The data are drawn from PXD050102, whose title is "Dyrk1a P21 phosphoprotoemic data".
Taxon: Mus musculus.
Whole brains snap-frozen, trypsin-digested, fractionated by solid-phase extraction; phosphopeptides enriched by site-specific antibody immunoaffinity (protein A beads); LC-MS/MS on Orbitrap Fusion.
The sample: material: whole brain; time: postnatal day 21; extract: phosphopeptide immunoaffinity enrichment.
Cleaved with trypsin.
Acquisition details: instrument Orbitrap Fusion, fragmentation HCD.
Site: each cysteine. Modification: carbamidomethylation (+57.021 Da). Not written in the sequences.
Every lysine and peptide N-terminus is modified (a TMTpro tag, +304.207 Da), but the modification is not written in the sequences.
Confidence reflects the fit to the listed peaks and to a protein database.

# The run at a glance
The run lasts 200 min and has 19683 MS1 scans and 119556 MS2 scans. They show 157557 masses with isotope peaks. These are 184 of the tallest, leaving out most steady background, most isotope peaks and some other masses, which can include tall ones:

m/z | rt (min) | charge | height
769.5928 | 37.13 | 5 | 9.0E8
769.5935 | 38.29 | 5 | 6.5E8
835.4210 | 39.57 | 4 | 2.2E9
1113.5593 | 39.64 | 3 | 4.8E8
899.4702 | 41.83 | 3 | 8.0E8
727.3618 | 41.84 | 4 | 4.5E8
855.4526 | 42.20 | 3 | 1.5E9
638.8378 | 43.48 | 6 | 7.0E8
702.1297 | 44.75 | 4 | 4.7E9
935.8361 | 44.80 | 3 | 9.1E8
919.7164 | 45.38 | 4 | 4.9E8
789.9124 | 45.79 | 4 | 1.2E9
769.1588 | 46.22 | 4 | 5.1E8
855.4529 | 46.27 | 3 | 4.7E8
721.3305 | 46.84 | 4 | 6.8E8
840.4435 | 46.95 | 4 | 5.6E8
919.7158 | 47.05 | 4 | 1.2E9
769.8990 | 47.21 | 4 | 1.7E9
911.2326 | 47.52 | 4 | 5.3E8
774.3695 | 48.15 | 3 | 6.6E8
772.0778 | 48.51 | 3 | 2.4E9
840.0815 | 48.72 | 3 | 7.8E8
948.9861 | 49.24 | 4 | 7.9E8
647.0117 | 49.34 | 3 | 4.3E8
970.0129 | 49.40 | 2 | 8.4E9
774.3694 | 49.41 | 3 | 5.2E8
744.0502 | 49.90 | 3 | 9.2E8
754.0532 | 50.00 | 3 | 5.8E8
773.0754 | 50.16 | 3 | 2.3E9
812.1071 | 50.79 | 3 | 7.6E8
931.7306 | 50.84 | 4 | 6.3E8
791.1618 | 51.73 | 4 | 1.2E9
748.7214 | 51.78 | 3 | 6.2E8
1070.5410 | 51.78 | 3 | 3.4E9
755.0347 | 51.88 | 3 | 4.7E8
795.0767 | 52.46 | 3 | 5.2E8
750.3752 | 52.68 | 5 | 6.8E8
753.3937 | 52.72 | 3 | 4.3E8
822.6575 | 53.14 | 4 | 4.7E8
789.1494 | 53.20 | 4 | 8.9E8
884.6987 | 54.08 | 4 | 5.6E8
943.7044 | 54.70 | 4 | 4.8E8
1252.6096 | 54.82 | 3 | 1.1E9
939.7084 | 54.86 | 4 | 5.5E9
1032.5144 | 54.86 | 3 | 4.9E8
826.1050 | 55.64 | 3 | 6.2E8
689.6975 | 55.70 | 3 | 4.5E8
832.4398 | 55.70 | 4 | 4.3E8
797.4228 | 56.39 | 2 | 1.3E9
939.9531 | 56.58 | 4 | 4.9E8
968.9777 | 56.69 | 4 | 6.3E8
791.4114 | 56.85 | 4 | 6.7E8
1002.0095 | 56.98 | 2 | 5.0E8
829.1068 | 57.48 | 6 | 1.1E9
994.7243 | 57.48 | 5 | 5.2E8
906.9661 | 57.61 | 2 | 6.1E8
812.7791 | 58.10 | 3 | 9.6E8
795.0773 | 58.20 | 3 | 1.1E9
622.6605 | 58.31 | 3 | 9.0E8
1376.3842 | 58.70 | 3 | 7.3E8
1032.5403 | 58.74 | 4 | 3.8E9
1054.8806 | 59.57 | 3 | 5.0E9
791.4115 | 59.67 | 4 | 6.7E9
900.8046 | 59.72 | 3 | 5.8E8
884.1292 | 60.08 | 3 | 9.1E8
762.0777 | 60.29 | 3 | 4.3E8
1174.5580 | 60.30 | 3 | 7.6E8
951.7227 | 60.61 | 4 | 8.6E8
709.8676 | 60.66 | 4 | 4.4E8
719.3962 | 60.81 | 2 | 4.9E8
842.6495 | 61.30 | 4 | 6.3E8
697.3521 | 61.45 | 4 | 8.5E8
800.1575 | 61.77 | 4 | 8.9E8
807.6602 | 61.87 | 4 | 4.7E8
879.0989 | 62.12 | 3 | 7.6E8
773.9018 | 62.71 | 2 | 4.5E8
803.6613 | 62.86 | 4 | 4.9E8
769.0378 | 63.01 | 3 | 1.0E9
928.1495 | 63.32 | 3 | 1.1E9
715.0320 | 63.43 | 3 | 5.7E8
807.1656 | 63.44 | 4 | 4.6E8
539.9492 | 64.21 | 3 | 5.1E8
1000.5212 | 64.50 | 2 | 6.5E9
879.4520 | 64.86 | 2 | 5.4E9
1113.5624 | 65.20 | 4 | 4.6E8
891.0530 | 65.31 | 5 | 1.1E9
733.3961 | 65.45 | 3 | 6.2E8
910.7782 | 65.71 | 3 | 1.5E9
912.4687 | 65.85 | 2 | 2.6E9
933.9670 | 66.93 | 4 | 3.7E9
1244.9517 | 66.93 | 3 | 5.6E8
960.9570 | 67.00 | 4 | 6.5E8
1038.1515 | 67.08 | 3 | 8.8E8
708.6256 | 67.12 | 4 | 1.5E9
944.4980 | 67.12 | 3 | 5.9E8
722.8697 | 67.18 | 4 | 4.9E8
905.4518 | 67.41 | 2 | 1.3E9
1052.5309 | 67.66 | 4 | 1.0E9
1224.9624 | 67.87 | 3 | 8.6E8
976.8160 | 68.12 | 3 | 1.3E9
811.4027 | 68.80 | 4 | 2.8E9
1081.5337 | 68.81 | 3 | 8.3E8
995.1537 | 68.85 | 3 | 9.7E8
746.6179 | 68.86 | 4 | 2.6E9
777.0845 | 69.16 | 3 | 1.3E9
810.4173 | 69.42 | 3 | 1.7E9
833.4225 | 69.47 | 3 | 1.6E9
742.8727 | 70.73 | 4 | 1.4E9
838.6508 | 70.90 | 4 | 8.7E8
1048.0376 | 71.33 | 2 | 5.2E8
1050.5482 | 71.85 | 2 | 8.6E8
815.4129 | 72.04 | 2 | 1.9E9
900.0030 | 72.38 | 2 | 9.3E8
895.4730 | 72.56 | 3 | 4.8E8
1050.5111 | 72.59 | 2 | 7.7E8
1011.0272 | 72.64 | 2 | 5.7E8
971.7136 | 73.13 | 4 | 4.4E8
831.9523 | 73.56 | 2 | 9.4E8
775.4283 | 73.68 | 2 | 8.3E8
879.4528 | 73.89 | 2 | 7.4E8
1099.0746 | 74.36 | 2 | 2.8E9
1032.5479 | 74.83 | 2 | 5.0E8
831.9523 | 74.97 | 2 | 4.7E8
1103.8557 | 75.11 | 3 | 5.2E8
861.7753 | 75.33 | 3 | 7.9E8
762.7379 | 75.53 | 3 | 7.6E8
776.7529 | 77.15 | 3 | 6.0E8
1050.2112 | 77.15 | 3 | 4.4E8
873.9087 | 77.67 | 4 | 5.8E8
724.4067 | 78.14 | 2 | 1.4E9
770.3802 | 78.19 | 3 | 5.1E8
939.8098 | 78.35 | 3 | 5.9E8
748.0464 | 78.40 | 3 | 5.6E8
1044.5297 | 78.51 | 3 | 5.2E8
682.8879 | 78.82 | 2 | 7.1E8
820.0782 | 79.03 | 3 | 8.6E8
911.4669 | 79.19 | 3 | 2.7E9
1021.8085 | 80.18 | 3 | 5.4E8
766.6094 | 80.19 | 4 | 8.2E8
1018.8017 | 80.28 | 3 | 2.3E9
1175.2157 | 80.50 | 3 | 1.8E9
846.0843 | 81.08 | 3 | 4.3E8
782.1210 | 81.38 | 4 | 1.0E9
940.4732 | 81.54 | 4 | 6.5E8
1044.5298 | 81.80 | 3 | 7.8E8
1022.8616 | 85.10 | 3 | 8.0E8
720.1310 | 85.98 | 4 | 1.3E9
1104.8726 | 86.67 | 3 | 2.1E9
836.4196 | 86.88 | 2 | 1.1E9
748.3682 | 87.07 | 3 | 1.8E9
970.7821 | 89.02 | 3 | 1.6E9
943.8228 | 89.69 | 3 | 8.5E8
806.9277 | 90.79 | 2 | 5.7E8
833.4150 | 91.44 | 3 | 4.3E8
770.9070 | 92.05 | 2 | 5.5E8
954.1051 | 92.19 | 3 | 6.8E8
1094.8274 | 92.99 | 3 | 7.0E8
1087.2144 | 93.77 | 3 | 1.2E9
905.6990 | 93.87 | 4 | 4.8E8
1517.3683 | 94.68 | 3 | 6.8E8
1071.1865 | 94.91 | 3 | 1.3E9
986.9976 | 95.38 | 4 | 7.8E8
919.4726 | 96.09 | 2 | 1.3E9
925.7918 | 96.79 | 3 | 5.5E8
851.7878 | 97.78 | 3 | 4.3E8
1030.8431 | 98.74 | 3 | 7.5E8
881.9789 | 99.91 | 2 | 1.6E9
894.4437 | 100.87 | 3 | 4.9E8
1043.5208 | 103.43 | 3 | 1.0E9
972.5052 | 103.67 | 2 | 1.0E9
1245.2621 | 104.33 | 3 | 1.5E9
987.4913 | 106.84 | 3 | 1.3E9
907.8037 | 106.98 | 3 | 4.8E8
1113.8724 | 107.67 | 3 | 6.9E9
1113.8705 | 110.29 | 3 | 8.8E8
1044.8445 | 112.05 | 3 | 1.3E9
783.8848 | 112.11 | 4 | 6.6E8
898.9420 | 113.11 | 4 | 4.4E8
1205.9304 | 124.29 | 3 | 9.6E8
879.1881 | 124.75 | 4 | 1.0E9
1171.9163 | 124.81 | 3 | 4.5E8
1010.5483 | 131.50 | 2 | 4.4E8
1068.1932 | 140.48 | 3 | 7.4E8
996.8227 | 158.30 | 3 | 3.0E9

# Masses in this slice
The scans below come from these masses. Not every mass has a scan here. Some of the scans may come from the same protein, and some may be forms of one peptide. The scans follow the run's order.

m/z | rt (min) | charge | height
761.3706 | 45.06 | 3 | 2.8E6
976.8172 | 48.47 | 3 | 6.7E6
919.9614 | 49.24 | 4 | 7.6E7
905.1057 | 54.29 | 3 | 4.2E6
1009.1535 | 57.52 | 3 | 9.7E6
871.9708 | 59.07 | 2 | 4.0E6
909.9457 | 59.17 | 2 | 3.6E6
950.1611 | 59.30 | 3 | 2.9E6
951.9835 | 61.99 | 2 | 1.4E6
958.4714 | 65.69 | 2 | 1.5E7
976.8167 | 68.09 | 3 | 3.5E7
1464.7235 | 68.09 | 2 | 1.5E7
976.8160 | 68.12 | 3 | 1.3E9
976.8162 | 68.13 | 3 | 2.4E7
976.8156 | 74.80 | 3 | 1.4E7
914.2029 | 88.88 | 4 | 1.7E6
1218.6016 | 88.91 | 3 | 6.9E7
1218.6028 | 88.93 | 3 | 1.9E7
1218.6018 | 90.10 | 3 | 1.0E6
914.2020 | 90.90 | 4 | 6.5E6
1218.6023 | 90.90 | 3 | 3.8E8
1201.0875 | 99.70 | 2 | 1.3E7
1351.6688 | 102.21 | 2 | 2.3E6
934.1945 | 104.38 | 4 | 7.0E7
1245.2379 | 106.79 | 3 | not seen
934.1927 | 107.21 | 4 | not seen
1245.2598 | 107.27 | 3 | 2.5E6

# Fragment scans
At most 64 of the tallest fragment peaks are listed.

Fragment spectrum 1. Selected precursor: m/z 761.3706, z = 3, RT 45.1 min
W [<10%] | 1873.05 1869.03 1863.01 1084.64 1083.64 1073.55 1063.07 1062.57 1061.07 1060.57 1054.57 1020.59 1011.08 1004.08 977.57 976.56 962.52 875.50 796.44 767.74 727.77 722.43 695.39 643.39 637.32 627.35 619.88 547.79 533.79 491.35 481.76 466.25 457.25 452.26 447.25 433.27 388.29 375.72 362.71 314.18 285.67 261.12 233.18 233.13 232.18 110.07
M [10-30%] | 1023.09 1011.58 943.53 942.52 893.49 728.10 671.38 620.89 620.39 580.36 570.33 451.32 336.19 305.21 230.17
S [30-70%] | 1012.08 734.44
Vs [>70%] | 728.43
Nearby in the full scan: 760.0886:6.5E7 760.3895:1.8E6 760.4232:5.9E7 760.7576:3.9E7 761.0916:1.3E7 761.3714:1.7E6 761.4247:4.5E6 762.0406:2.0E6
Match: AGHTPYYQS(ph)PTDEK
Est. probability: 98%
Source protein: Microtubule-associated protein 1B (Map1b, P14873)
Peak labels: 110.07 [H immonium], 285.67 [b3 2+], 305.21 [cleaved tag], 336.19 [b4 2+], 375.72 [b5-H2O 2+], 433.27 [b2], 447.25 [y5 2+], 451.32 [y1], 457.25 [b6-H2O 2+], 466.25 [b6 2+], 481.76 [y6-H3PO4 2+], 547.79 [b7 2+], 570.33 [b3], 580.36 [y2], 643.39 [a4], 671.38 [b4], 695.39 [y3], 796.44 [y4], 893.49 [y5], 962.52 [y6-H3PO4]

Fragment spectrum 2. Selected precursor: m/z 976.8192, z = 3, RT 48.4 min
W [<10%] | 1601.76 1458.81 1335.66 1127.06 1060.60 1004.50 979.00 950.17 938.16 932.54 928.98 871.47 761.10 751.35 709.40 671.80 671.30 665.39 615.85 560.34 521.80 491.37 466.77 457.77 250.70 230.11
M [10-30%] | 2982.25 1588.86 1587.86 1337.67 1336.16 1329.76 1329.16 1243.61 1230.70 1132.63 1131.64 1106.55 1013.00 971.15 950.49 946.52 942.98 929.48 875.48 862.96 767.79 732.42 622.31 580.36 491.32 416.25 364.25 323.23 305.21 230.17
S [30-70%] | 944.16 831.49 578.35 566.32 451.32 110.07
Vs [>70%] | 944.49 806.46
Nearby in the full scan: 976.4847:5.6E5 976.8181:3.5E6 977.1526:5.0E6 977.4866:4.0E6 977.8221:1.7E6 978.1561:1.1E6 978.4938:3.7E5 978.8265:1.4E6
Match: SVSPGVTQAVVEEHCAS(ph)PEEK
Est. probability: 99%
Source protein: Microtubule-associated protein 1B (Map1b, P14873)
Peak labels: 110.07 [H immonium], 230.11 [internal TQ], 305.21 [cleaved tag], 364.25 [a1], 451.32 [y1], 491.32 [b2], 560.34 [b3-H2O], 578.35 [b3], 580.36 [y2], 622.31 [y8-H3PO4 2+], 671.30 [y8 2+], 671.80 [y8 2+ isotope], 709.40 [y3], 732.42 [b5], 751.35 [y10-H3PO4 2+], 806.46 [y4], 831.49 [b6], 862.96 [b14 2+], 875.48 [y5-H3PO4], 932.54 [b7], 942.98 [b15 2+], 944.16 [precursor-H3PO4 3+], 944.49 [precursor-H3PO4 3+ isotope], 946.52 [y6-H3PO4], 971.15 [precursor-NH3 3+], 1013.00 [b17-H3PO4 2+], 1060.60 [b8], 1106.55 [y7-H3PO4], 1127.06 [y18-H3PO4 2+], 1131.64 [b9], 1230.70 [b10], 1243.61 [y8-H3PO4], 1329.76 [b11], 1458.81 [b12], 1587.86 [b13], 1588.86 [b13 isotope]

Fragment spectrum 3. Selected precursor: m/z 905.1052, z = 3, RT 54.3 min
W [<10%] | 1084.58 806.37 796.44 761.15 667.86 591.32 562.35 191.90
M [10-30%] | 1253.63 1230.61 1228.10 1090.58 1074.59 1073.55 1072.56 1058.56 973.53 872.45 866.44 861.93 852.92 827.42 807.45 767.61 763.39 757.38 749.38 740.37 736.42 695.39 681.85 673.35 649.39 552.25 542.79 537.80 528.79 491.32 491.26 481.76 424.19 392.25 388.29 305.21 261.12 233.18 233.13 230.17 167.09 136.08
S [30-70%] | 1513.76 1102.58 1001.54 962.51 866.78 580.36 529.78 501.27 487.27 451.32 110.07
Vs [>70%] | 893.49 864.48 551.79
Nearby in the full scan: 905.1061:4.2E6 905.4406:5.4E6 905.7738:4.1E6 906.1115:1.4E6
Against scan 1, this peptide measures about 431.20 Da heavier. Shared peaks include scan 1's y1, y2, y3, y4 and y5. Moved by the same mass, divided by the ion's charge: scan 1's b2 to 864.48 (b7 here), b3 to 1001.54 (b8 here), b3 2+ to 501.27 (b8 2+ here), b4 to 1102.58 (b9 here), b4 2+ to 551.79 (b9 2+ here).
Match: SVTGSAGHTPYYQS(ph)PTDEK
Est. probability: 99%
Source protein: Microtubule-associated protein 1B (Map1b, P14873)
Peak labels: 110.07 [H immonium], 136.08 [Y immonium], 233.13 [internal PY-CO], 261.12 [internal PY], 305.21 [cleaved tag], 392.25 [b1], 424.19 [internal PYY], 451.32 [y1], 481.76 [y6-H3PO4 2+], 491.32 [b2], 501.27 [b8 2+], 542.79 [b9-H2O 2+], 551.79 [b9 2+], 552.25 [internal PYYQ], 562.35 [y2-H2O], 580.36 [y2], 591.32 [b10-H2O 2+], 649.39 [b4], 681.85 [b11 2+], 695.39 [y3], 736.42 [b5], 757.38 [y10-H3PO4 2+], 763.39 [b12 2+], 796.44 [y4], 806.37 [y10 2+], 807.45 [b6], 827.42 [b13 2+], 861.93 [b14-H3PO4 2+], 864.48 [b7], 872.45 [precursor-H3PO4 3+], 893.49 [y5], 962.51 [y6-H3PO4], 973.53 [a8], 1001.54 [b8], 1074.59 [a9], 1084.58 [b9-H2O], 1090.58 [y7-H3PO4], 1102.58 [b9], 1253.63 [y8-H3PO4], 1513.76 [y10-H3PO4]

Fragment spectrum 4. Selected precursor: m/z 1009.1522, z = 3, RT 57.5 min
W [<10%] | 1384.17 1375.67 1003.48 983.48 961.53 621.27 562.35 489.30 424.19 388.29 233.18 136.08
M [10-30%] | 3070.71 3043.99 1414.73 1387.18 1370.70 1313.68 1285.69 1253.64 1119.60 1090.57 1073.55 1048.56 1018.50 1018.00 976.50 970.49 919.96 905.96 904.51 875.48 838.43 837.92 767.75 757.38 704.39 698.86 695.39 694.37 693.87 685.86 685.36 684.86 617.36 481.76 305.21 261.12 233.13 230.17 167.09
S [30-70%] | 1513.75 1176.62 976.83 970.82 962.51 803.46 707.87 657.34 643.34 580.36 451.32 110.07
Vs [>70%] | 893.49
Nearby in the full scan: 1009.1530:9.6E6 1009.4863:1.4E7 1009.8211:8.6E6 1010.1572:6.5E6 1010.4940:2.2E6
Relative to scan 3, this peptide measures about 312.14 Da heavier. The peaks in common include that scan's y1, y2, y3 and y5. Moved by the same mass: that scan's b1 to 704.39 (b4 here), b2 to 803.46 (b5 here), b4 to 961.53 (b7 here), b5 to 1048.56 (b8 here), b6 to 1119.60 (b9 here).
Match: PSQSVTGSAGHTPYYQS(ph)PTDEK
Est. probability: 99%
Source protein: Microtubule-associated protein 1B (Map1b, P14873)
Peak labels: 110.07 [H immonium], 136.08 [Y immonium], 233.13 [internal PY-CO], 261.12 [internal PY], 305.21 [cleaved tag], 424.19 [internal PYY], 451.32 [y1], 481.76 [y6-H3PO4 2+], 489.30 [b2], 562.35 [y2-H2O], 580.36 [y2], 617.36 [b3], 657.34 [b11 2+], 695.39 [y3], 698.86 [b12-H2O 2+], 704.39 [b4], 707.87 [b12 2+], 757.38 [y10-H3PO4 2+], 803.46 [b5], 837.92 [b14 2+], 838.43 [b14 2+ isotope], 875.48 [y5-H2O], 893.49 [y5], 904.51 [b6], 961.53 [b7], 962.51 [y6-H3PO4], 976.50 [precursor-H3PO4 3+], 976.83 [precursor-H3PO4 3+ isotope], 983.48 [b16 2+], 1003.48 [precursor-NH3 3+], 1018.00 [b17-H3PO4 2+], 1018.50 [b17-H3PO4 2+ isotope], 1048.56 [b8], 1090.57 [y7-H3PO4], 1119.60 [b9], 1176.62 [b10], 1253.64 [y8-H3PO4], 1285.69 [a11], 1313.68 [b11], 1414.73 [b12], 1513.75 [y10-H3PO4]

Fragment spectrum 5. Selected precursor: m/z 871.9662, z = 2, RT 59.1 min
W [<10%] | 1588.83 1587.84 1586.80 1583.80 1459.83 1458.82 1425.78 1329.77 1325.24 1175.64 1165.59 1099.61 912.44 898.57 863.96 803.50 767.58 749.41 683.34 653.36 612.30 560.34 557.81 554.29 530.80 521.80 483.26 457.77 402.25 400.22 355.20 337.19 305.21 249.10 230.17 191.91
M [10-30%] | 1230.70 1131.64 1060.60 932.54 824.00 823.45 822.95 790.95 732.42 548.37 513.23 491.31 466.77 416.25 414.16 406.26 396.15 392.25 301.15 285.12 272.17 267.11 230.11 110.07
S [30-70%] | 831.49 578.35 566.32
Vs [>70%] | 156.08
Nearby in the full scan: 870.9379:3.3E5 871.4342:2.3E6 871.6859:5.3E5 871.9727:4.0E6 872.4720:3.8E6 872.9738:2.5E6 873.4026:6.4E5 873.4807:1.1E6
Against scan 2, the neutral mass is about 1185.52 Da lighter. Recurring here: scan 2's b5, b6, b7, b8, b9, b10, b11 and b12.
Match: SVSPGVTQAVVEEH
Est. probability: 99%
Source protein: Microtubule-associated protein 1B (Map1b, P14873)
Peak labels: 110.07 [H immonium], 156.08 [y1], 230.11 [internal TQ], 267.11 [y2-H2O], 285.12 [y2], 301.15 [internal TQA], 305.21 [cleaved tag], 355.20 [internal PGVT], 392.25 [b1], 396.15 [y3-H2O], 400.22 [internal VTQA], 414.16 [y3], 483.26 [internal PGVTQ], 491.31 [b2], 513.23 [y4], 554.29 [internal PGVTQA], 560.34 [b3-H2O], 578.35 [b3], 612.30 [y5], 683.34 [y6], 732.42 [b5], 803.50 [a6], 831.49 [b6], 912.44 [y8], 932.54 [b7], 1060.60 [b8], 1131.64 [b9], 1165.59 [y11], 1230.70 [b10], 1329.77 [b11], 1458.82 [b12], 1459.83 [b12 isotope]

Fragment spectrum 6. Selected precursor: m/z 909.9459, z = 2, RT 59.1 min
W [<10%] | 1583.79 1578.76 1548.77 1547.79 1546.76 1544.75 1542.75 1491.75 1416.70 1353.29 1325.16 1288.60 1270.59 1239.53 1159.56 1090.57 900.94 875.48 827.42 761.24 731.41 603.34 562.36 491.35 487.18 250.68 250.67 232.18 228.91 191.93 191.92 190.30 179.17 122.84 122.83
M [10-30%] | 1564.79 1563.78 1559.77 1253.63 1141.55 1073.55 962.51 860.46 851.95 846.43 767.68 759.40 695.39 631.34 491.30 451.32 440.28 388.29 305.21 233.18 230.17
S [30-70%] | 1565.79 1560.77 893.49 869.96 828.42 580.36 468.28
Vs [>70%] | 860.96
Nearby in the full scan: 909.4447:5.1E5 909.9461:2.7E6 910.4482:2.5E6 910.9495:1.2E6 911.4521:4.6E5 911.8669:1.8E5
Compared with scan 1, this peptide measures about 463.21 Da lighter. Shared peaks include that scan's y1, y2, y3 and y5.
Match: YYQS(ph)PTDEK
Est. probability: 95%
Source protein: Microtubule-associated protein 1B (Map1b, P14873)
Peak labels: 305.21 [cleaved tag], 440.28 [a1], 451.32 [y1], 468.28 [b1], 562.36 [y2-H2O], 580.36 [y2], 603.34 [a2], 631.34 [b2], 695.39 [y3], 731.41 [a3], 759.40 [b3], 828.42 [b4-H3PO4], 860.96 [precursor-H3PO4 2+], 875.48 [y5-H2O], 893.49 [y5], 900.94 [precursor-H2O 2+], 962.51 [y6-H3PO4], 1090.57 [y7-H3PO4], 1141.55 [b7-H3PO4], 1239.53 [b7], 1253.63 [y8-H3PO4], 1270.59 [b8-H3PO4]

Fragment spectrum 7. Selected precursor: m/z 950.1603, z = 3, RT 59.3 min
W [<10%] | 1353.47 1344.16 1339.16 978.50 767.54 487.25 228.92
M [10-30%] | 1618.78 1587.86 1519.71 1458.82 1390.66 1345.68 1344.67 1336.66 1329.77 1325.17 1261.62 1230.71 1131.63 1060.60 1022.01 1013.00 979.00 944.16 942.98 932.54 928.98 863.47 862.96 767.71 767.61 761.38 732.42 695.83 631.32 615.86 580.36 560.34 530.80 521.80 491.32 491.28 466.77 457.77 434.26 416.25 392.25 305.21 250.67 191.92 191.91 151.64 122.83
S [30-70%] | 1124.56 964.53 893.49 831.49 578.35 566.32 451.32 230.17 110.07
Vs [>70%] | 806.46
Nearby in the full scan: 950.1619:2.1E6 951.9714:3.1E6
Compared with scan 2, this peptide measures about 79.98 Da lighter. Recurring here: that scan's b11, b12, b13, b14 2+, b15 2+, y1, y2 and y4. Moved by the same mass, divided by the ion's charge: that scan's y8 2+ to 631.32.
Match: SVSPGVTQAVVEEHCASPEEK
Est. probability: 99%
Source protein: Microtubule-associated protein 1B (Map1b, P14873)
Peak labels: 110.07 [H immonium], 305.21 [cleaved tag], 392.25 [b1], 451.32 [y1], 491.32 [b2], 560.34 [b3-H2O], 578.35 [b3], 580.36 [y2], 631.32 [y8 2+], 695.83 [y9 2+], 732.42 [b5], 806.46 [y4], 831.49 [b6], 862.96 [b14 2+], 863.47 [b14 2+ isotope], 893.49 [y5], 932.54 [b7], 942.98 [b15 2+], 944.16 [precursor-H2O 3+], 964.53 [y6], 978.50 [b16 2+], 979.00 [b16 2+ isotope], 1013.00 [b17-H2O 2+], 1022.01 [b17 2+], 1060.60 [b8], 1124.56 [y7], 1131.63 [b9], 1230.71 [b10], 1261.62 [y8], 1329.77 [b11], 1390.66 [y9], 1458.82 [b12], 1519.71 [y10], 1587.86 [b13], 1618.78 [y11]

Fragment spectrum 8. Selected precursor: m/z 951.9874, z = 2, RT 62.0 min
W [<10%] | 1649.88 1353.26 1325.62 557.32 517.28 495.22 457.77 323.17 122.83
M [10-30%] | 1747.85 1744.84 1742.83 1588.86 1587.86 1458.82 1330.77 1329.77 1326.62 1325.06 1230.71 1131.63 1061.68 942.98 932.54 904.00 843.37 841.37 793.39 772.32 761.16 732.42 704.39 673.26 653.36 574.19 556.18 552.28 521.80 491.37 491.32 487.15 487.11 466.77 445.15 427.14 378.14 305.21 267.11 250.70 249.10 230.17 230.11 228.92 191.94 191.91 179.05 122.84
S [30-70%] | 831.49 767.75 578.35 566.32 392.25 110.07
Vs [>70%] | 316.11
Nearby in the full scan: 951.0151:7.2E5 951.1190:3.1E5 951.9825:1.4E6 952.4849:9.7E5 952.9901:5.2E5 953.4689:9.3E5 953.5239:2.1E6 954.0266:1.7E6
Against scan 5, the neutral mass is about 160.04 Da heavier. Shared peaks include that scan's b3, b5, b6, b7, b9, b10, b11 and b12. Moved by the same mass: scan 5's y2 to 445.15 (y3 here), y3 to 574.19 (y4 here), y4 to 673.26 (y5 here), y6 to 843.37 (y7 here), y11 to 1325.62 (y12 here).
Match: SVSPGVTQAVVEEHC
Est. probability: 99%
Source protein: Microtubule-associated protein 1B (Map1b, P14873)
Peak labels: 110.07 [H immonium], 179.05 [y1], 230.11 [internal TQ], 249.10 [internal EH-H2O], 267.11 [internal EH], 305.21 [cleaved tag], 316.11 [y2], 392.25 [b1], 427.14 [y3-H2O], 445.15 [y3], 491.32 [b2], 495.22 [internal VEEH], 556.18 [y4-H2O], 574.19 [y4], 578.35 [b3], 673.26 [y5], 732.42 [b5], 831.49 [b6], 843.37 [y7], 932.54 [b7], 942.98 [precursor-H2O 2+], 1131.63 [b9], 1230.71 [b10], 1325.62 [y12], 1326.62 [y12 isotope], 1329.77 [b11], 1330.77 [b11 isotope], 1458.82 [b12], 1587.86 [b13], 1588.86 [b13 isotope]

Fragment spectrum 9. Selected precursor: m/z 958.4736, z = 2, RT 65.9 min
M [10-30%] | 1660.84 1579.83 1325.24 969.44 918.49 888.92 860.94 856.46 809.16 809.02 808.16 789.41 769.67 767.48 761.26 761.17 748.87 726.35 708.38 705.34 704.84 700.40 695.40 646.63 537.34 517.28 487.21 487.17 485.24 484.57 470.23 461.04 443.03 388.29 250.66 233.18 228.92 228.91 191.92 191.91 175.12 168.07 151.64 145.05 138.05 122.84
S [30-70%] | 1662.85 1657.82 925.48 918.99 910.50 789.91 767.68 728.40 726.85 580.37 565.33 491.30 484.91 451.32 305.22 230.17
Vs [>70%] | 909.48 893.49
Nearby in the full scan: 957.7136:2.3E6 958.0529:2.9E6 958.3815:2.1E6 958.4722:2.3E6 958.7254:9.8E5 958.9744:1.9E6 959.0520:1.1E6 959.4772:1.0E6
Compared with scan 6, this peptide measures about 97.06 Da heavier. Recurring here: that scan's y1, y2, y3 and y5. Shifted by that mass: scan 6's b1 to 565.33 (b2 here), b2 to 728.40 (b3 here), b3 to 856.46 (b4 here).
Match: PYYQS(ph)PTDEK
Est. probability: 99%
Source protein: Microtubule-associated protein 1B (Map1b, P14873)
Peak labels: 305.22 [cleaved tag], 451.32 [y1], 537.34 [a2], 565.33 [b2], 580.37 [y2], 695.40 [y3], 700.40 [a3], 728.40 [b3], 856.46 [b4], 893.49 [y5], 909.48 [precursor-H3PO4 2+], 925.48 [b5-H3PO4]

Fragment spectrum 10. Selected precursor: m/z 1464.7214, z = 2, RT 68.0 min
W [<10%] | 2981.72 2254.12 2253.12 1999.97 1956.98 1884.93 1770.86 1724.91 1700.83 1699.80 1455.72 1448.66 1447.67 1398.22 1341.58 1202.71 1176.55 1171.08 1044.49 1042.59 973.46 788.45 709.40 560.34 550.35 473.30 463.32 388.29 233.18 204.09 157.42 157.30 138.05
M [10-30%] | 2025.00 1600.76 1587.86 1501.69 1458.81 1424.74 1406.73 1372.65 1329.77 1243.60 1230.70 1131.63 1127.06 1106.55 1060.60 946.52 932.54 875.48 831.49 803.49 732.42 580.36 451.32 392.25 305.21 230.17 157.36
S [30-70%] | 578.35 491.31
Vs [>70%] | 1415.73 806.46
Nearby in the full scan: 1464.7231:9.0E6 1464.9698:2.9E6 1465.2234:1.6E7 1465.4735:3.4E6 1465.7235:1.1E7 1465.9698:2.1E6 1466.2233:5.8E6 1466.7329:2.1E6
The same neutral mass as scan 2, at another charge, but 20 min later. Shared peaks include scan 2's b10, b11, b12, b13, y1, y2, y3 and y4.
Match: SVSPGVTQAVVEEHCAS(ph)PEEK
Est. probability: 99%
Source protein: Microtubule-associated protein 1B (Map1b, P14873)
Peak labels: 305.21 [cleaved tag], 392.25 [b1], 451.32 [y1], 463.32 [a2], 473.30 [b2-H2O], 491.31 [b2], 550.35 [a3], 560.34 [b3-H2O], 578.35 [b3], 580.36 [y2], 709.40 [y3], 732.42 [b5], 788.45 [y4-H2O], 803.49 [a6], 806.46 [y4], 831.49 [b6], 875.48 [y5-H3PO4], 932.54 [b7], 946.52 [y6-H3PO4], 973.46 [y5], 1042.59 [b8-H2O], 1044.49 [y6], 1060.60 [b8], 1106.55 [y7-H3PO4], 1127.06 [y18-H3PO4 2+], 1131.63 [b9], 1202.71 [a10], 1230.70 [b10], 1243.60 [y8-H3PO4], 1329.77 [b11], 1341.58 [y8], 1372.65 [y9-H3PO4], 1415.73 [precursor-H3PO4 2+], 1455.72 [precursor-H2O 2+], 1458.81 [b12], 1501.69 [y10-H3PO4], 1587.86 [b13], 1600.76 [y11-H3PO4], 1724.91 [b14], 1770.86 [y13-H3PO4], 1884.93 [b15], 1999.97 [y15-H3PO4], 2025.00 [b17-H3PO4], 2253.12 [y18-H3PO4], 2254.12 [y18-H3PO4 isotope]

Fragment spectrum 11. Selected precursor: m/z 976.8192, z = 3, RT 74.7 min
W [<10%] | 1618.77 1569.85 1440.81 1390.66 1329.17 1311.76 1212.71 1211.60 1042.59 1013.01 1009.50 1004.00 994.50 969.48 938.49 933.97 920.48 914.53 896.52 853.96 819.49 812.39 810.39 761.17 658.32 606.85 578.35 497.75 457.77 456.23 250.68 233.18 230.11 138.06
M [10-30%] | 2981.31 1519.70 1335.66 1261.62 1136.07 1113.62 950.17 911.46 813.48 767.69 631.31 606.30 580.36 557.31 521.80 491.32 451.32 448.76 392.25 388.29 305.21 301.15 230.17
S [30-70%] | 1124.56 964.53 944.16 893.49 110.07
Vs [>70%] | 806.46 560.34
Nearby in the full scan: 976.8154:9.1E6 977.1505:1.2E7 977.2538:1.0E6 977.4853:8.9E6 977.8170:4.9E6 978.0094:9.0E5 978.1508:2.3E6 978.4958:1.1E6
The same precursor as scan 2, but 26 min later. A modification may sit on another residue here, which would move the fragments between the two sites. The peaks in common include that scan's b2, y1, y2 and y4.
Match: SVS(ph)PGVTQAVVEEHCASPEEK
Est. probability: 99%
Source protein: Microtubule-associated protein 1B (Map1b, P14873)
Peak labels: 110.07 [H immonium], 230.11 [internal TQ], 301.15 [internal TQA], 305.21 [cleaved tag], 392.25 [b1], 451.32 [y1], 491.32 [b2], 560.34 [b3-H3PO4], 580.36 [y2], 631.31 [y8 2+], 658.32 [b3], 806.46 [y4], 812.39 [b5], 813.48 [b6-H3PO4], 853.96 [b14-H3PO4 2+], 893.49 [y5], 911.46 [b6], 914.53 [b7-H3PO4], 933.97 [b15-H3PO4 2+], 944.16 [precursor-H3PO4 3+], 964.53 [y6], 994.50 [b7-H2O], 1009.50 [y15 2+], 1013.01 [b17-H3PO4 2+], 1042.59 [b8-H3PO4], 1113.62 [b9-H3PO4], 1124.56 [y7], 1136.07 [y18 2+], 1211.60 [b9], 1261.62 [y8], 1311.76 [b11-H3PO4], 1390.66 [y9], 1440.81 [b12-H3PO4], 1519.70 [y10], 1569.85 [b13-H3PO4], 1618.77 [y11]

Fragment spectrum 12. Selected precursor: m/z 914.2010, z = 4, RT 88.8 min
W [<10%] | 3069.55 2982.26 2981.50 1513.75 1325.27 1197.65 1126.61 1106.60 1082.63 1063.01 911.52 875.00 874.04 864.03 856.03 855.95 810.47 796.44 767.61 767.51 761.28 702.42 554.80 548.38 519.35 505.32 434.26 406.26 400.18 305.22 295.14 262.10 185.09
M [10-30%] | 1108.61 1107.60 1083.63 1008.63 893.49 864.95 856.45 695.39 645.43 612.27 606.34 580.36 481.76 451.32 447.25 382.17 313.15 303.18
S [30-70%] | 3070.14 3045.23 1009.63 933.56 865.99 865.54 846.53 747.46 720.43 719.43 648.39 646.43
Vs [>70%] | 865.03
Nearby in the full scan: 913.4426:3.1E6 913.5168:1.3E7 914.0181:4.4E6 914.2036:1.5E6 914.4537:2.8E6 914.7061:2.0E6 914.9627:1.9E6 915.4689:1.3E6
Compared with scan 4, this peptide measures about 628.34 Da heavier. The peaks in common include that scan's y1, y2, y3 and y5.
Match: TLEVVSPSQSVTGSAGHTPYYQS(ph)PTDEK
Est. probability: 95%
Source protein: Microtubule-associated protein 1B (Map1b, P14873)
Peak labels: 295.14 [internal PSQ-H2O], 305.22 [cleaved tag], 313.15 [internal PSQ], 400.18 [internal SPSQ], 406.26 [b1], 447.25 [y5 2+], 451.32 [y1], 481.76 [y6-H3PO4 2+], 519.35 [b2], 580.36 [y2], 648.39 [b3], 695.39 [y3], 747.46 [b4], 796.44 [y4], 846.53 [b5], 893.49 [y5], 933.56 [b6], 1063.01 [y17-H3PO4 2+], 1513.75 [y10-H3PO4]

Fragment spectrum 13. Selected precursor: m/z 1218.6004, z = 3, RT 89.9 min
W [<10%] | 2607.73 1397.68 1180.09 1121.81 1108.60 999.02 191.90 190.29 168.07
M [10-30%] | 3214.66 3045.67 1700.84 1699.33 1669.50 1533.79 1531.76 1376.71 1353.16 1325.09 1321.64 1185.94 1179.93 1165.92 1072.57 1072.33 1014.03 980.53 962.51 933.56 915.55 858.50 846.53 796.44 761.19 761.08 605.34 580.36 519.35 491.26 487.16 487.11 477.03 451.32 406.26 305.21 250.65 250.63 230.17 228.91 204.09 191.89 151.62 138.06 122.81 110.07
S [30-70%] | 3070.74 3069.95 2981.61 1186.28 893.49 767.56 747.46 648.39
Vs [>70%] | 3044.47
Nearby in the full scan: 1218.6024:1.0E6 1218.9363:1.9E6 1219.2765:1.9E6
Match: TLEVVSPS(ph)QSVTGSAGHTPYYQSPTDEK
Est. probability: 30%
Also possible: TLEVVSPSQSVTGSAGHT(ph)PYYQSPTDEK, 20%; TLEVVSPSQS(ph)VTGSAGHTPYYQSPTDEK, 15%; TLEVVS(ph)PSQSVTGSAGHTPYYQSPTDEK, 10%
Source protein: Microtubule-associated protein 1B (Map1b, P14873), if the peptide is right
Peak labels (best match): 110.07 [H immonium], 305.21 [cleaved tag], 406.26 [b1], 451.32 [y1], 519.35 [b2], 580.36 [y2], 648.39 [b3], 747.46 [b4], 796.44 [y4], 846.53 [b5], 893.49 [y5], 915.55 [b6-H2O], 933.56 [b6], 962.51 [y6-H2O], 980.53 [y6], 1185.94 [precursor-H3PO4 3+], 1186.28 [precursor-H3PO4 3+ isotope], 1531.76 [y10]

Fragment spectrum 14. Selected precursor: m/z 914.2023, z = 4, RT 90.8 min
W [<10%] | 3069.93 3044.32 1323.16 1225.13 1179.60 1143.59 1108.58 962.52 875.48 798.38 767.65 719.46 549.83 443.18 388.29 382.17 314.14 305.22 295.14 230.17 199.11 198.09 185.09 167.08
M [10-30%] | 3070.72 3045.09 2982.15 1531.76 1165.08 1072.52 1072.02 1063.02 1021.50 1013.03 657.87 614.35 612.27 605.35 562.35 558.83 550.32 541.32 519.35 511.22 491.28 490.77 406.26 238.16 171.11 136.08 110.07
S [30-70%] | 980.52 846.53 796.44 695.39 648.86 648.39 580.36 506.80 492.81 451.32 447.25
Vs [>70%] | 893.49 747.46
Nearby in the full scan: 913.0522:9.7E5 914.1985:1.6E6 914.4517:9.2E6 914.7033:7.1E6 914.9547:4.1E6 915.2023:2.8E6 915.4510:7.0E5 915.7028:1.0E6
The same precursor as scan 12, but 2 min later. A modification may sit on another residue here, which would move the fragments between the two sites. The peaks in common include scan 12's b4, b5, y1, y2, y3, y4, y5 and y5 2+.
Match: TLEVVS(ph)PSQSVTGSAGHTPYYQSPTDEK
Est. probability: 98%
Source protein: Microtubule-associated protein 1B (Map1b, P14873)
Peak labels: 110.07 [H immonium], 136.08 [Y immonium], 167.08 [internal PS-H2O], 171.11 [internal TP-CO], 185.09 [internal PS], 199.11 [internal TP], 305.22 [cleaved tag], 314.14 [internal PTD], 406.26 [b1], 443.18 [internal PTDE], 447.25 [y5 2+], 451.32 [y1], 490.77 [y6 2+], 519.35 [b2], 562.35 [y2-H2O], 580.36 [y2], 648.39 [b3], 695.39 [y3], 719.46 [a4], 747.46 [b4], 796.44 [y4], 846.53 [b5], 875.48 [y5-H2O], 893.49 [y5], 962.52 [y6-H2O], 980.52 [y6], 1013.03 [b18-H3PO4 2+], 1021.50 [y16 2+], 1063.02 [y17-H2O 2+], 1072.02 [y17 2+], 1072.52 [y17 2+ isotope], 1108.58 [y7], 1165.08 [y19 2+], 1179.60 [b8-H2O], 1531.76 [y10]

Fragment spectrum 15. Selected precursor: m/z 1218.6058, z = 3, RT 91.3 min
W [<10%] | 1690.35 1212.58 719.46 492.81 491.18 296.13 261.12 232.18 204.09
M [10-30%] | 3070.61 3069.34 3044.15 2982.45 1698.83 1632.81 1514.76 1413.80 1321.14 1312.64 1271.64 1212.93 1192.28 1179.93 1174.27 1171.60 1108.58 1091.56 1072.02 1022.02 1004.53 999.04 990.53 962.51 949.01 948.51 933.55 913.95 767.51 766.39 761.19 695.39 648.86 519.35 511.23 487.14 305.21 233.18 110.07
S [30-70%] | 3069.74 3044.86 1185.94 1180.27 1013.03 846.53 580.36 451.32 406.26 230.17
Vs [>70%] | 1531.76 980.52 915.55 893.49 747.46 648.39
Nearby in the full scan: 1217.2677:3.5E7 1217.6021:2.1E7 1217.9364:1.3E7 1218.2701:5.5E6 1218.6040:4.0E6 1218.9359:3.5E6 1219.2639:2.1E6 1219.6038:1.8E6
Same neutral mass as scan 14, at another charge. Shared peaks include that scan's y1, y2, y3, y5, y6, y7, y10 and y17 2+.
Match: TLEVVS(ph)PSQSVTGSAGHTPYYQSPTDEK
Est. probability: 65%
Also possible: TLEVVSPS(ph)QSVTGSAGHTPYYQSPTDEK, 20%; TLEVVSPSQS(ph)VTGSAGHTPYYQSPTDEK, 10%
Source protein: Microtubule-associated protein 1B (Map1b, P14873)
Peak labels (best match): 110.07 [H immonium], 261.12 [internal PY], 296.13 [internal GHT], 305.21 [cleaved tag], 406.26 [b1], 451.32 [y1], 519.35 [b2], 580.36 [y2], 648.39 [b3], 695.39 [y3], 719.46 [a4], 747.46 [b4], 766.39 [y10 2+], 846.53 [b5], 893.49 [y5], 913.95 [y13 2+], 915.55 [b6-H3PO4], 962.51 [y6-H2O], 980.52 [y6], 1013.03 [b18-H3PO4 2+], 1072.02 [y17 2+], 1091.56 [y7-NH3], 1108.58 [y7], 1185.94 [precursor-H3PO4 3+], 1212.93 [precursor-NH3 3+], 1271.64 [y8], 1321.14 [y22 2+], 1413.80 [b11-H3PO4], 1531.76 [y10], 1632.81 [y11]

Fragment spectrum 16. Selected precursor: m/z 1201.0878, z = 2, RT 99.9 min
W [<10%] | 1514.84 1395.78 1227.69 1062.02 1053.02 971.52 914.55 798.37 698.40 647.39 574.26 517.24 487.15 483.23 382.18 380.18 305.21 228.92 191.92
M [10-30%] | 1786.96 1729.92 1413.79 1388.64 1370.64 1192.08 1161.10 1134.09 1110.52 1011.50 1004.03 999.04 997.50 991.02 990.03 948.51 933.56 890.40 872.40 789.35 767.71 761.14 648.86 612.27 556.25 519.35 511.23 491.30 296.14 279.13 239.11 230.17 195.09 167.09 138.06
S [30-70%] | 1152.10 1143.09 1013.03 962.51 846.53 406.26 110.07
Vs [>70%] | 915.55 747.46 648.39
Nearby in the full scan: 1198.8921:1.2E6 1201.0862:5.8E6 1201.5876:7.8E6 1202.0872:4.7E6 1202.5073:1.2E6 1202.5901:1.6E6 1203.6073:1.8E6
Against scan 12, this peptide measures about 1252.61 Da lighter. Shared peaks include scan 12's b1, b2, b3, b4 and b5.
Match: TLEVVS(ph)PSQSVTGSAGHTPY
Est. probability: 55%
Also possible: TLEVVSPS(ph)QSVTGSAGHTPY, 30%; TLEVVSPSQS(ph)VTGSAGHTPY, 10%
Source protein: Microtubule-associated protein 1B (Map1b, P14873)
Peak labels (best match): 110.07 [H immonium], 167.09 [internal GH-CO], 195.09 [internal GH], 239.11 [internal HT], 279.13 [y2], 296.14 [internal GHT], 305.21 [cleaved tag], 380.18 [y3], 406.26 [b1], 517.24 [y4], 519.35 [b2], 556.25 [y5-H2O], 574.26 [y5], 648.39 [b3], 747.46 [b4], 789.35 [y8], 846.53 [b5], 872.40 [y9-H2O], 890.40 [y9], 915.55 [b6-H3PO4], 962.51 [b17-H3PO4 2+], 1011.50 [b17 2+], 1013.03 [b18-H3PO4 2+], 1053.02 [b18-H2O 2+], 1062.02 [b18 2+], 1152.10 [precursor-H3PO4 2+], 1192.08 [precursor-H2O 2+], 1227.69 [b9-H3PO4], 1370.64 [y14-H2O], 1388.64 [y14], 1413.79 [b11-H3PO4], 1514.84 [b12-H3PO4], 1729.92 [b15-H3PO4], 1786.96 [b16-H3PO4]

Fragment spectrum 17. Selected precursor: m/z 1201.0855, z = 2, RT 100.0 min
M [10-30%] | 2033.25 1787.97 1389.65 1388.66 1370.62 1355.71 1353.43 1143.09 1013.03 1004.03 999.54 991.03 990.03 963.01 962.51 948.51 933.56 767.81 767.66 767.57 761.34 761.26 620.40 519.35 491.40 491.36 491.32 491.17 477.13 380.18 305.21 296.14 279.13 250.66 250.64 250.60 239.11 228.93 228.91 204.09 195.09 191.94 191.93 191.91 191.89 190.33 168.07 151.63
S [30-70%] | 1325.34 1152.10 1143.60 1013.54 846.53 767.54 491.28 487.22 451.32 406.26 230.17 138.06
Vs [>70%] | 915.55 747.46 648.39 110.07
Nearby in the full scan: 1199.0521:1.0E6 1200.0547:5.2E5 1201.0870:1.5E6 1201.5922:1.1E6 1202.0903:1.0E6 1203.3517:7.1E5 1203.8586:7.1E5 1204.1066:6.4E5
Against scan 12, this peptide measures about 1252.62 Da lighter. Shared peaks include that scan's b1, b2, b3, b4 and b5.
Match: TLEVVS(ph)PSQSVTGSAGHTPY
Est. probability: 80%
Source protein: Microtubule-associated protein 1B (Map1b, P14873), if the peptide is right
Peak labels: 110.07 [H immonium], 279.13 [y2], 296.14 [internal GHT], 305.21 [cleaved tag], 380.18 [y3], 406.26 [b1], 491.36 [a2], 519.35 [b2], 620.40 [a3], 648.39 [b3], 747.46 [b4], 846.53 [b5], 915.55 [b6-H3PO4], 962.51 [b17-H3PO4 2+], 963.01 [b17-H3PO4 2+ isotope], 1013.03 [b18-H3PO4 2+], 1013.54 [b6], 1152.10 [precursor-H3PO4 2+], 1388.66 [y14]

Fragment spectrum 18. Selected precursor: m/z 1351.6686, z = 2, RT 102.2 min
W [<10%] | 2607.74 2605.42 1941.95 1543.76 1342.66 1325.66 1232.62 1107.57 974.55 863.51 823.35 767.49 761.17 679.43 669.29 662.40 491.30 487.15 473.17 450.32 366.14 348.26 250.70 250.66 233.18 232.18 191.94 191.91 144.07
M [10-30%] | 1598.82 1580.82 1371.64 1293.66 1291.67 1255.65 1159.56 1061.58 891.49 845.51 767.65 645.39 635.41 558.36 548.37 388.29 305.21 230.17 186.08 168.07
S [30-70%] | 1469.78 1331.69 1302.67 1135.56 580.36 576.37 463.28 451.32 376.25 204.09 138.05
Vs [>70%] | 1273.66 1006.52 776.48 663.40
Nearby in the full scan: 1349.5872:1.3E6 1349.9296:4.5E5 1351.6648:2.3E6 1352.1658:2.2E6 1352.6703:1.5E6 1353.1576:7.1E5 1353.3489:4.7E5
Match: ASLSPMDEPVPDSES(ph)PVEK
Est. probability: 90%
Also possible: ASLSPMDEPVPDS(ph)ESPVEK, 10%
Source protein: Microtubule-associated protein 1B (Map1b, P14873)
Peak labels (best match): 305.21 [cleaved tag], 348.26 [a1], 376.25 [b1], 451.32 [y1], 463.28 [b2], 473.17 [internal PMDE], 548.37 [a3], 558.36 [b3-H2O], 576.37 [b3], 580.36 [y2], 635.41 [a4], 645.39 [b4-H2O], 663.40 [b4], 669.29 [internal PMDEPV], 679.43 [y3], 776.48 [y4], 845.51 [y5-H3PO4], 891.49 [b6], 974.55 [y6-H3PO4], 1006.52 [b7], 1061.58 [y7-H3PO4], 1107.57 [a8], 1135.56 [b8], 1159.56 [y7], 1232.62 [b9], 1273.66 [y9-H3PO4], 1302.67 [precursor-H3PO4 2+], 1331.69 [b10], 1342.66 [precursor-H2O 2+], 1371.64 [y9], 1469.78 [y11-H3PO4], 1543.76 [b12], 1598.82 [y12-H3PO4], 1941.95 [y15-H3PO4]

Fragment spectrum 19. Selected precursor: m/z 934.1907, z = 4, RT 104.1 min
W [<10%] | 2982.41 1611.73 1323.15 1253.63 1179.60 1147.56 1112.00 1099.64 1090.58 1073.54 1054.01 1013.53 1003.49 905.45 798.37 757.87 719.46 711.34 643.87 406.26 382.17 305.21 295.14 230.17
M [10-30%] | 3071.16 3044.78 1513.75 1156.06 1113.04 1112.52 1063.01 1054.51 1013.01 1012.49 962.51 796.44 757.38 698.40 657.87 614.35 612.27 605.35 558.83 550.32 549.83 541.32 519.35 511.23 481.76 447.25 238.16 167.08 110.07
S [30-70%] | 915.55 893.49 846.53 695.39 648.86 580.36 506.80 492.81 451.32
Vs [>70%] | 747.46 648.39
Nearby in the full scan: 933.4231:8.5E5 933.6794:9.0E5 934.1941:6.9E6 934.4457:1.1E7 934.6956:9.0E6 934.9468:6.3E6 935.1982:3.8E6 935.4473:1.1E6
Compared with scan 14, this peptide measures about 79.95 Da heavier. The peaks in common include that scan's b4, b5, y1, y2, y3, y4, y5 and y5 2+. Moved by the same mass, divided by the ion's charge: scan 14's y10 to 1611.73, y17 2+ to 1112.00.
Match: TLEVVS(ph)PSQSVTGSAGHTPYYQS(ph)PTDEK
Est. probability: 99%
Source protein: Microtubule-associated protein 1B (Map1b, P14873)
Peak labels: 110.07 [H immonium], 305.21 [cleaved tag], 406.26 [b1], 447.25 [y5 2+], 451.32 [y1], 481.76 [y6-H3PO4 2+], 519.35 [b2], 580.36 [y2], 648.39 [b3], 695.39 [y3], 719.46 [a4], 747.46 [b4], 757.38 [y10-H3PO4 2+], 796.44 [y4], 846.53 [b5], 893.49 [y5], 915.55 [b6-H3PO4], 962.51 [y6-H3PO4], 1012.49 [y16-H3PO4 2+], 1013.53 [b6], 1063.01 [y17-H3PO4 2+], 1090.58 [y7-H3PO4], 1099.64 [b8-H3PO4], 1112.00 [y17 2+], 1156.06 [y19-H3PO4 2+], 1179.60 [b8-H2O], 1253.63 [y8-H3PO4], 1513.75 [y10-H3PO4], 1611.73 [y10]

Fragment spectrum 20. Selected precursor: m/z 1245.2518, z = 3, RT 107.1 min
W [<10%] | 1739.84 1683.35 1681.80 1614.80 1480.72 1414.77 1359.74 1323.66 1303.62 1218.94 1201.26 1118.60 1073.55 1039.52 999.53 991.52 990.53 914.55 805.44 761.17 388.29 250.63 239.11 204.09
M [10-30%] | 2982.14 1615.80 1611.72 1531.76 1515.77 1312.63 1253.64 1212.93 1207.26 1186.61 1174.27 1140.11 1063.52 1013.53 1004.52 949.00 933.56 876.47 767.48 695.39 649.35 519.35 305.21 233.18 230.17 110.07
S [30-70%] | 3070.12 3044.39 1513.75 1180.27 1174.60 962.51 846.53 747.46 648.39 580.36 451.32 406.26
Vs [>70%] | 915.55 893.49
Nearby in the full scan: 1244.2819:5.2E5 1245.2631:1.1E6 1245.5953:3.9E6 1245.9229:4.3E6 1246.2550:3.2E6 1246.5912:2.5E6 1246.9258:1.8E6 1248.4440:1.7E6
The same neutral mass as scan 19, at another charge, but 3 min later. Recurring here: scan 19's b4, b5, b6, y1, y2, y3, y5 and y10.
Match: TLEVVS(ph)PSQSVTGSAGHTPYYQS(ph)PTDEK
Est. probability: 90%
Source protein: Microtubule-associated protein 1B (Map1b, P14873)
Peak labels: 110.07 [H immonium], 239.11 [internal HT], 305.21 [cleaved tag], 406.26 [b1], 451.32 [y1], 519.35 [b2], 580.36 [y2], 648.39 [b3], 695.39 [y3], 747.46 [b4], 846.53 [b5], 876.47 [y5-NH3], 893.49 [y5], 915.55 [b6-H3PO4], 962.51 [y6-H3PO4], 1013.53 [b6], 1253.64 [y8-H3PO4], 1513.75 [y10-H3PO4], 1611.72 [y10], 1614.80 [y11-H3PO4], 1615.80 [y11-H3PO4 isotope], 1739.84 [b14-NH3]

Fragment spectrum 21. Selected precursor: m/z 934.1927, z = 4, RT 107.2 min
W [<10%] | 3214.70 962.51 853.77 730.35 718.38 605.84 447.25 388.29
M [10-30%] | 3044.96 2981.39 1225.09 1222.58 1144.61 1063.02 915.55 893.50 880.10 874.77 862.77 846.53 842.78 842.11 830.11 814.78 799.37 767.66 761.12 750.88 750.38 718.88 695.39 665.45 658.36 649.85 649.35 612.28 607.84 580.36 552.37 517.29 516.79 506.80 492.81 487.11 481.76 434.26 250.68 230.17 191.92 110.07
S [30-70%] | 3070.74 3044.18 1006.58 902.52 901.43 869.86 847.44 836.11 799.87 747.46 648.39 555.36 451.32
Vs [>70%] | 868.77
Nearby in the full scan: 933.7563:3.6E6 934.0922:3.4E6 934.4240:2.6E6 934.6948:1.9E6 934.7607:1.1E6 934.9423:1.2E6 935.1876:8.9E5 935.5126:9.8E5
Same precursor as scan 19, but 3 min later. Shared peaks include that scan's b3, b4, b5, y1, y2, y3, y5 and y5 2+.
Match: TLEVVS(ph)PSQSVTGSAGHTPYYQS(ph)PTDEK
Est. probability: 85%
Source protein: Microtubule-associated protein 1B (Map1b, P14873)
Peak labels: 110.07 [H immonium], 447.25 [y5 2+], 451.32 [y1], 481.76 [y6-H3PO4 2+], 580.36 [y2], 648.39 [b3], 695.39 [y3], 747.46 [b4], 846.53 [b5], 893.50 [y5], 915.55 [b6-H3PO4], 962.51 [y6-H3PO4], 1063.02 [y17-H3PO4 2+]

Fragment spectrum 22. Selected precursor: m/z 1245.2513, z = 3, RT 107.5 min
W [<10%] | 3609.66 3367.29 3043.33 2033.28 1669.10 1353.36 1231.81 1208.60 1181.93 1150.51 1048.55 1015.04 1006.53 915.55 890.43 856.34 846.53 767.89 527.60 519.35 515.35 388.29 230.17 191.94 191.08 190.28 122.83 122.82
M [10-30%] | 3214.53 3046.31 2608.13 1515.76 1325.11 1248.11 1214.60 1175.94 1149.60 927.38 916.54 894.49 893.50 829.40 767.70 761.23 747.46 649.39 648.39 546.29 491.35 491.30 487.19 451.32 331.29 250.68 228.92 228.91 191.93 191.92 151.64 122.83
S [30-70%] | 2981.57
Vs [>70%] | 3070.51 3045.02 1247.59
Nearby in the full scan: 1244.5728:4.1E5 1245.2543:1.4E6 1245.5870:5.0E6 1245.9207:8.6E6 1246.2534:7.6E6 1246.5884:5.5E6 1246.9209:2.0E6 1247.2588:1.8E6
Match: TLEVVS(ph)PSQSVTGSAGHT(ph)PYYQSPTDEK
Est. probability: 15%
Also possible: TLEVVS(ph)PSQSVTGSAGHTPYYQS(ph)PTDEK, 15%; TLEVVS(ph)PS(ph)QSVTGSAGHTPYYQSPTDEK, 10%; TLEVVS(ph)PSQS(ph)VTGSAGHTPYYQSPTDEK, 5%
Source protein: Microtubule-associated protein 1B (Map1b, P14873), if the peptide is right
Peak labels (best match): 451.32 [y1], 491.35 [a2], 519.35 [b2], 546.29 [y7-NH3 2+], 648.39 [b3], 747.46 [b4], 846.53 [b5], 893.50 [y5], 915.55 [b6-H3PO4], 916.54 [b6-H3PO4 isotope], 1150.51 [b19 2+], 2608.13 [b21-H2O]

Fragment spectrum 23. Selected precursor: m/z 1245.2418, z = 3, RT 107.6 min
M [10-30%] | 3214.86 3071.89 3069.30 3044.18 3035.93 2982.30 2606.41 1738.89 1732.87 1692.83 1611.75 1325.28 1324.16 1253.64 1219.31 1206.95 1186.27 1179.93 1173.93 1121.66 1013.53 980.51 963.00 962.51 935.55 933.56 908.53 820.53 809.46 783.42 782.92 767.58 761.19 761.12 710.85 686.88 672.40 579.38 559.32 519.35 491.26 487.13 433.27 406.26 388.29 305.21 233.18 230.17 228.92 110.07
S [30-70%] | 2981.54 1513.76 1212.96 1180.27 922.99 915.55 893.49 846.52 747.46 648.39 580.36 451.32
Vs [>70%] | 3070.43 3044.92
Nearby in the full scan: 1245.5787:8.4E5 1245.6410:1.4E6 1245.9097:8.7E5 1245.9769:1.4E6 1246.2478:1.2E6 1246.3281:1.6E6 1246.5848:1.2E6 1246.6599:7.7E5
Same precursor as scan 20. The peaks in common include scan 20's b2, b3, b4, b5, b6, y1, y2 and y5.
Match: TLEVVS(ph)PSQSVTGSAGHTPYYQS(ph)PTDEK
Est. probability: 65%
Also possible: TLEVVSPSQS(ph)VTGSAGHTPYYQS(ph)PTDEK, 5%; TLEVVSPS(ph)QSVTGSAGHTPYYQS(ph)PTDEK, 5%; TLEVVSPSQSVTGSAGHT(ph)PYYQS(ph)PTDEK, 5%
Source protein: Microtubule-associated protein 1B (Map1b, P14873)
Peak labels (best match): 110.07 [H immonium], 305.21 [cleaved tag], 406.26 [b1], 451.32 [y1], 519.35 [b2], 580.36 [y2], 648.39 [b3], 747.46 [b4], 846.52 [b5], 893.49 [y5], 915.55 [b6-H3PO4], 962.51 [y6-H3PO4], 1013.53 [b6], 1253.64 [y8-H3PO4], 1513.76 [y10-H3PO4]

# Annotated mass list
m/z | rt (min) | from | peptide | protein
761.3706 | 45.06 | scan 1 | AGHTPYYQS(ph)PTDEK | Map1b
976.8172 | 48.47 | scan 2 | SVSPGVTQAVVEEHCAS(ph)PEEK | Map1b
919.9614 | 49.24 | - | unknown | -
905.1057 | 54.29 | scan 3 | SVTGSAGHTPYYQS(ph)PTDEK | Map1b
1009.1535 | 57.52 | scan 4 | PSQSVTGSAGHTPYYQS(ph)PTDEK | Map1b
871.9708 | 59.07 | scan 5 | SVSPGVTQAVVEEH | Map1b
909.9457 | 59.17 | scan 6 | YYQS(ph)PTDEK | Map1b
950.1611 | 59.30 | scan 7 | SVSPGVTQAVVEEHCASPEEK | Map1b
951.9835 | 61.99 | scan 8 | SVSPGVTQAVVEEHC | Map1b
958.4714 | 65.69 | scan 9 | PYYQS(ph)PTDEK | Map1b
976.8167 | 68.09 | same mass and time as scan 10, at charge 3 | SVSPGVTQAVVEEHCAS(ph)PEEK | Map1b
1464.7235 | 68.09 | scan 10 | SVSPGVTQAVVEEHCAS(ph)PEEK | Map1b
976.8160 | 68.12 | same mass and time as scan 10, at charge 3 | SVSPGVTQAVVEEHCAS(ph)PEEK | Map1b
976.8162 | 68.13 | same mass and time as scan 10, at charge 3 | SVSPGVTQAVVEEHCAS(ph)PEEK | Map1b
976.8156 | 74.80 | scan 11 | SVS(ph)PGVTQAVVEEHCASPEEK | Map1b
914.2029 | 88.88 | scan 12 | TLEVVSPSQSVTGSAGHTPYYQS(ph)PTDEK | Map1b
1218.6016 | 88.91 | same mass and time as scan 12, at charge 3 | TLEVVSPSQSVTGSAGHTPYYQS(ph)PTDEK | Map1b
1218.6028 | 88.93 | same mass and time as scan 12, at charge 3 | TLEVVSPSQSVTGSAGHTPYYQS(ph)PTDEK | Map1b
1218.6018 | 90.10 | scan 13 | TLEVVSPS(ph)QSVTGSAGHTPYYQSPTDEK (only a guess) | Map1b, if the peptide is right
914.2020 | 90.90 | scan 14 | TLEVVS(ph)PSQSVTGSAGHTPYYQSPTDEK | Map1b
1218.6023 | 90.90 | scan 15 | TLEVVS(ph)PSQSVTGSAGHTPYYQSPTDEK (site uncertain) | Map1b
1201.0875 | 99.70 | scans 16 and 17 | TLEVVS(ph)PSQSVTGSAGHTPY (uncertain) | Map1b, if the peptide is right
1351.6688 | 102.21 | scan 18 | ASLSPMDEPVPDSES(ph)PVEK (site uncertain) | Map1b
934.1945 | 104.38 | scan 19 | TLEVVS(ph)PSQSVTGSAGHTPYYQS(ph)PTDEK | Map1b
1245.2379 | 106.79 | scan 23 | TLEVVS(ph)PSQSVTGSAGHTPYYQS(ph)PTDEK (site uncertain) | Map1b
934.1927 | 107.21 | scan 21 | TLEVVS(ph)PSQSVTGSAGHTPYYQS(ph)PTDEK | Map1b
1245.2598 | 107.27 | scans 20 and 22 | TLEVVS(ph)PSQSVTGSAGHTPYYQS(ph)PTDEK | Map1b

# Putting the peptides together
- Scans 1, 2, 3, 4, 5, 6, 7, 8, 9, 10, 11, 12, 14, 15, 16, 18, 19, 20, 21 and 23: 11 peptides of Microtubule-associated protein 1B (Map1b, P14873). These scans cover residues 1291-1339 and 1370-1388 of its 2464 residues. Scans 13, 17 and 22 may belong here too.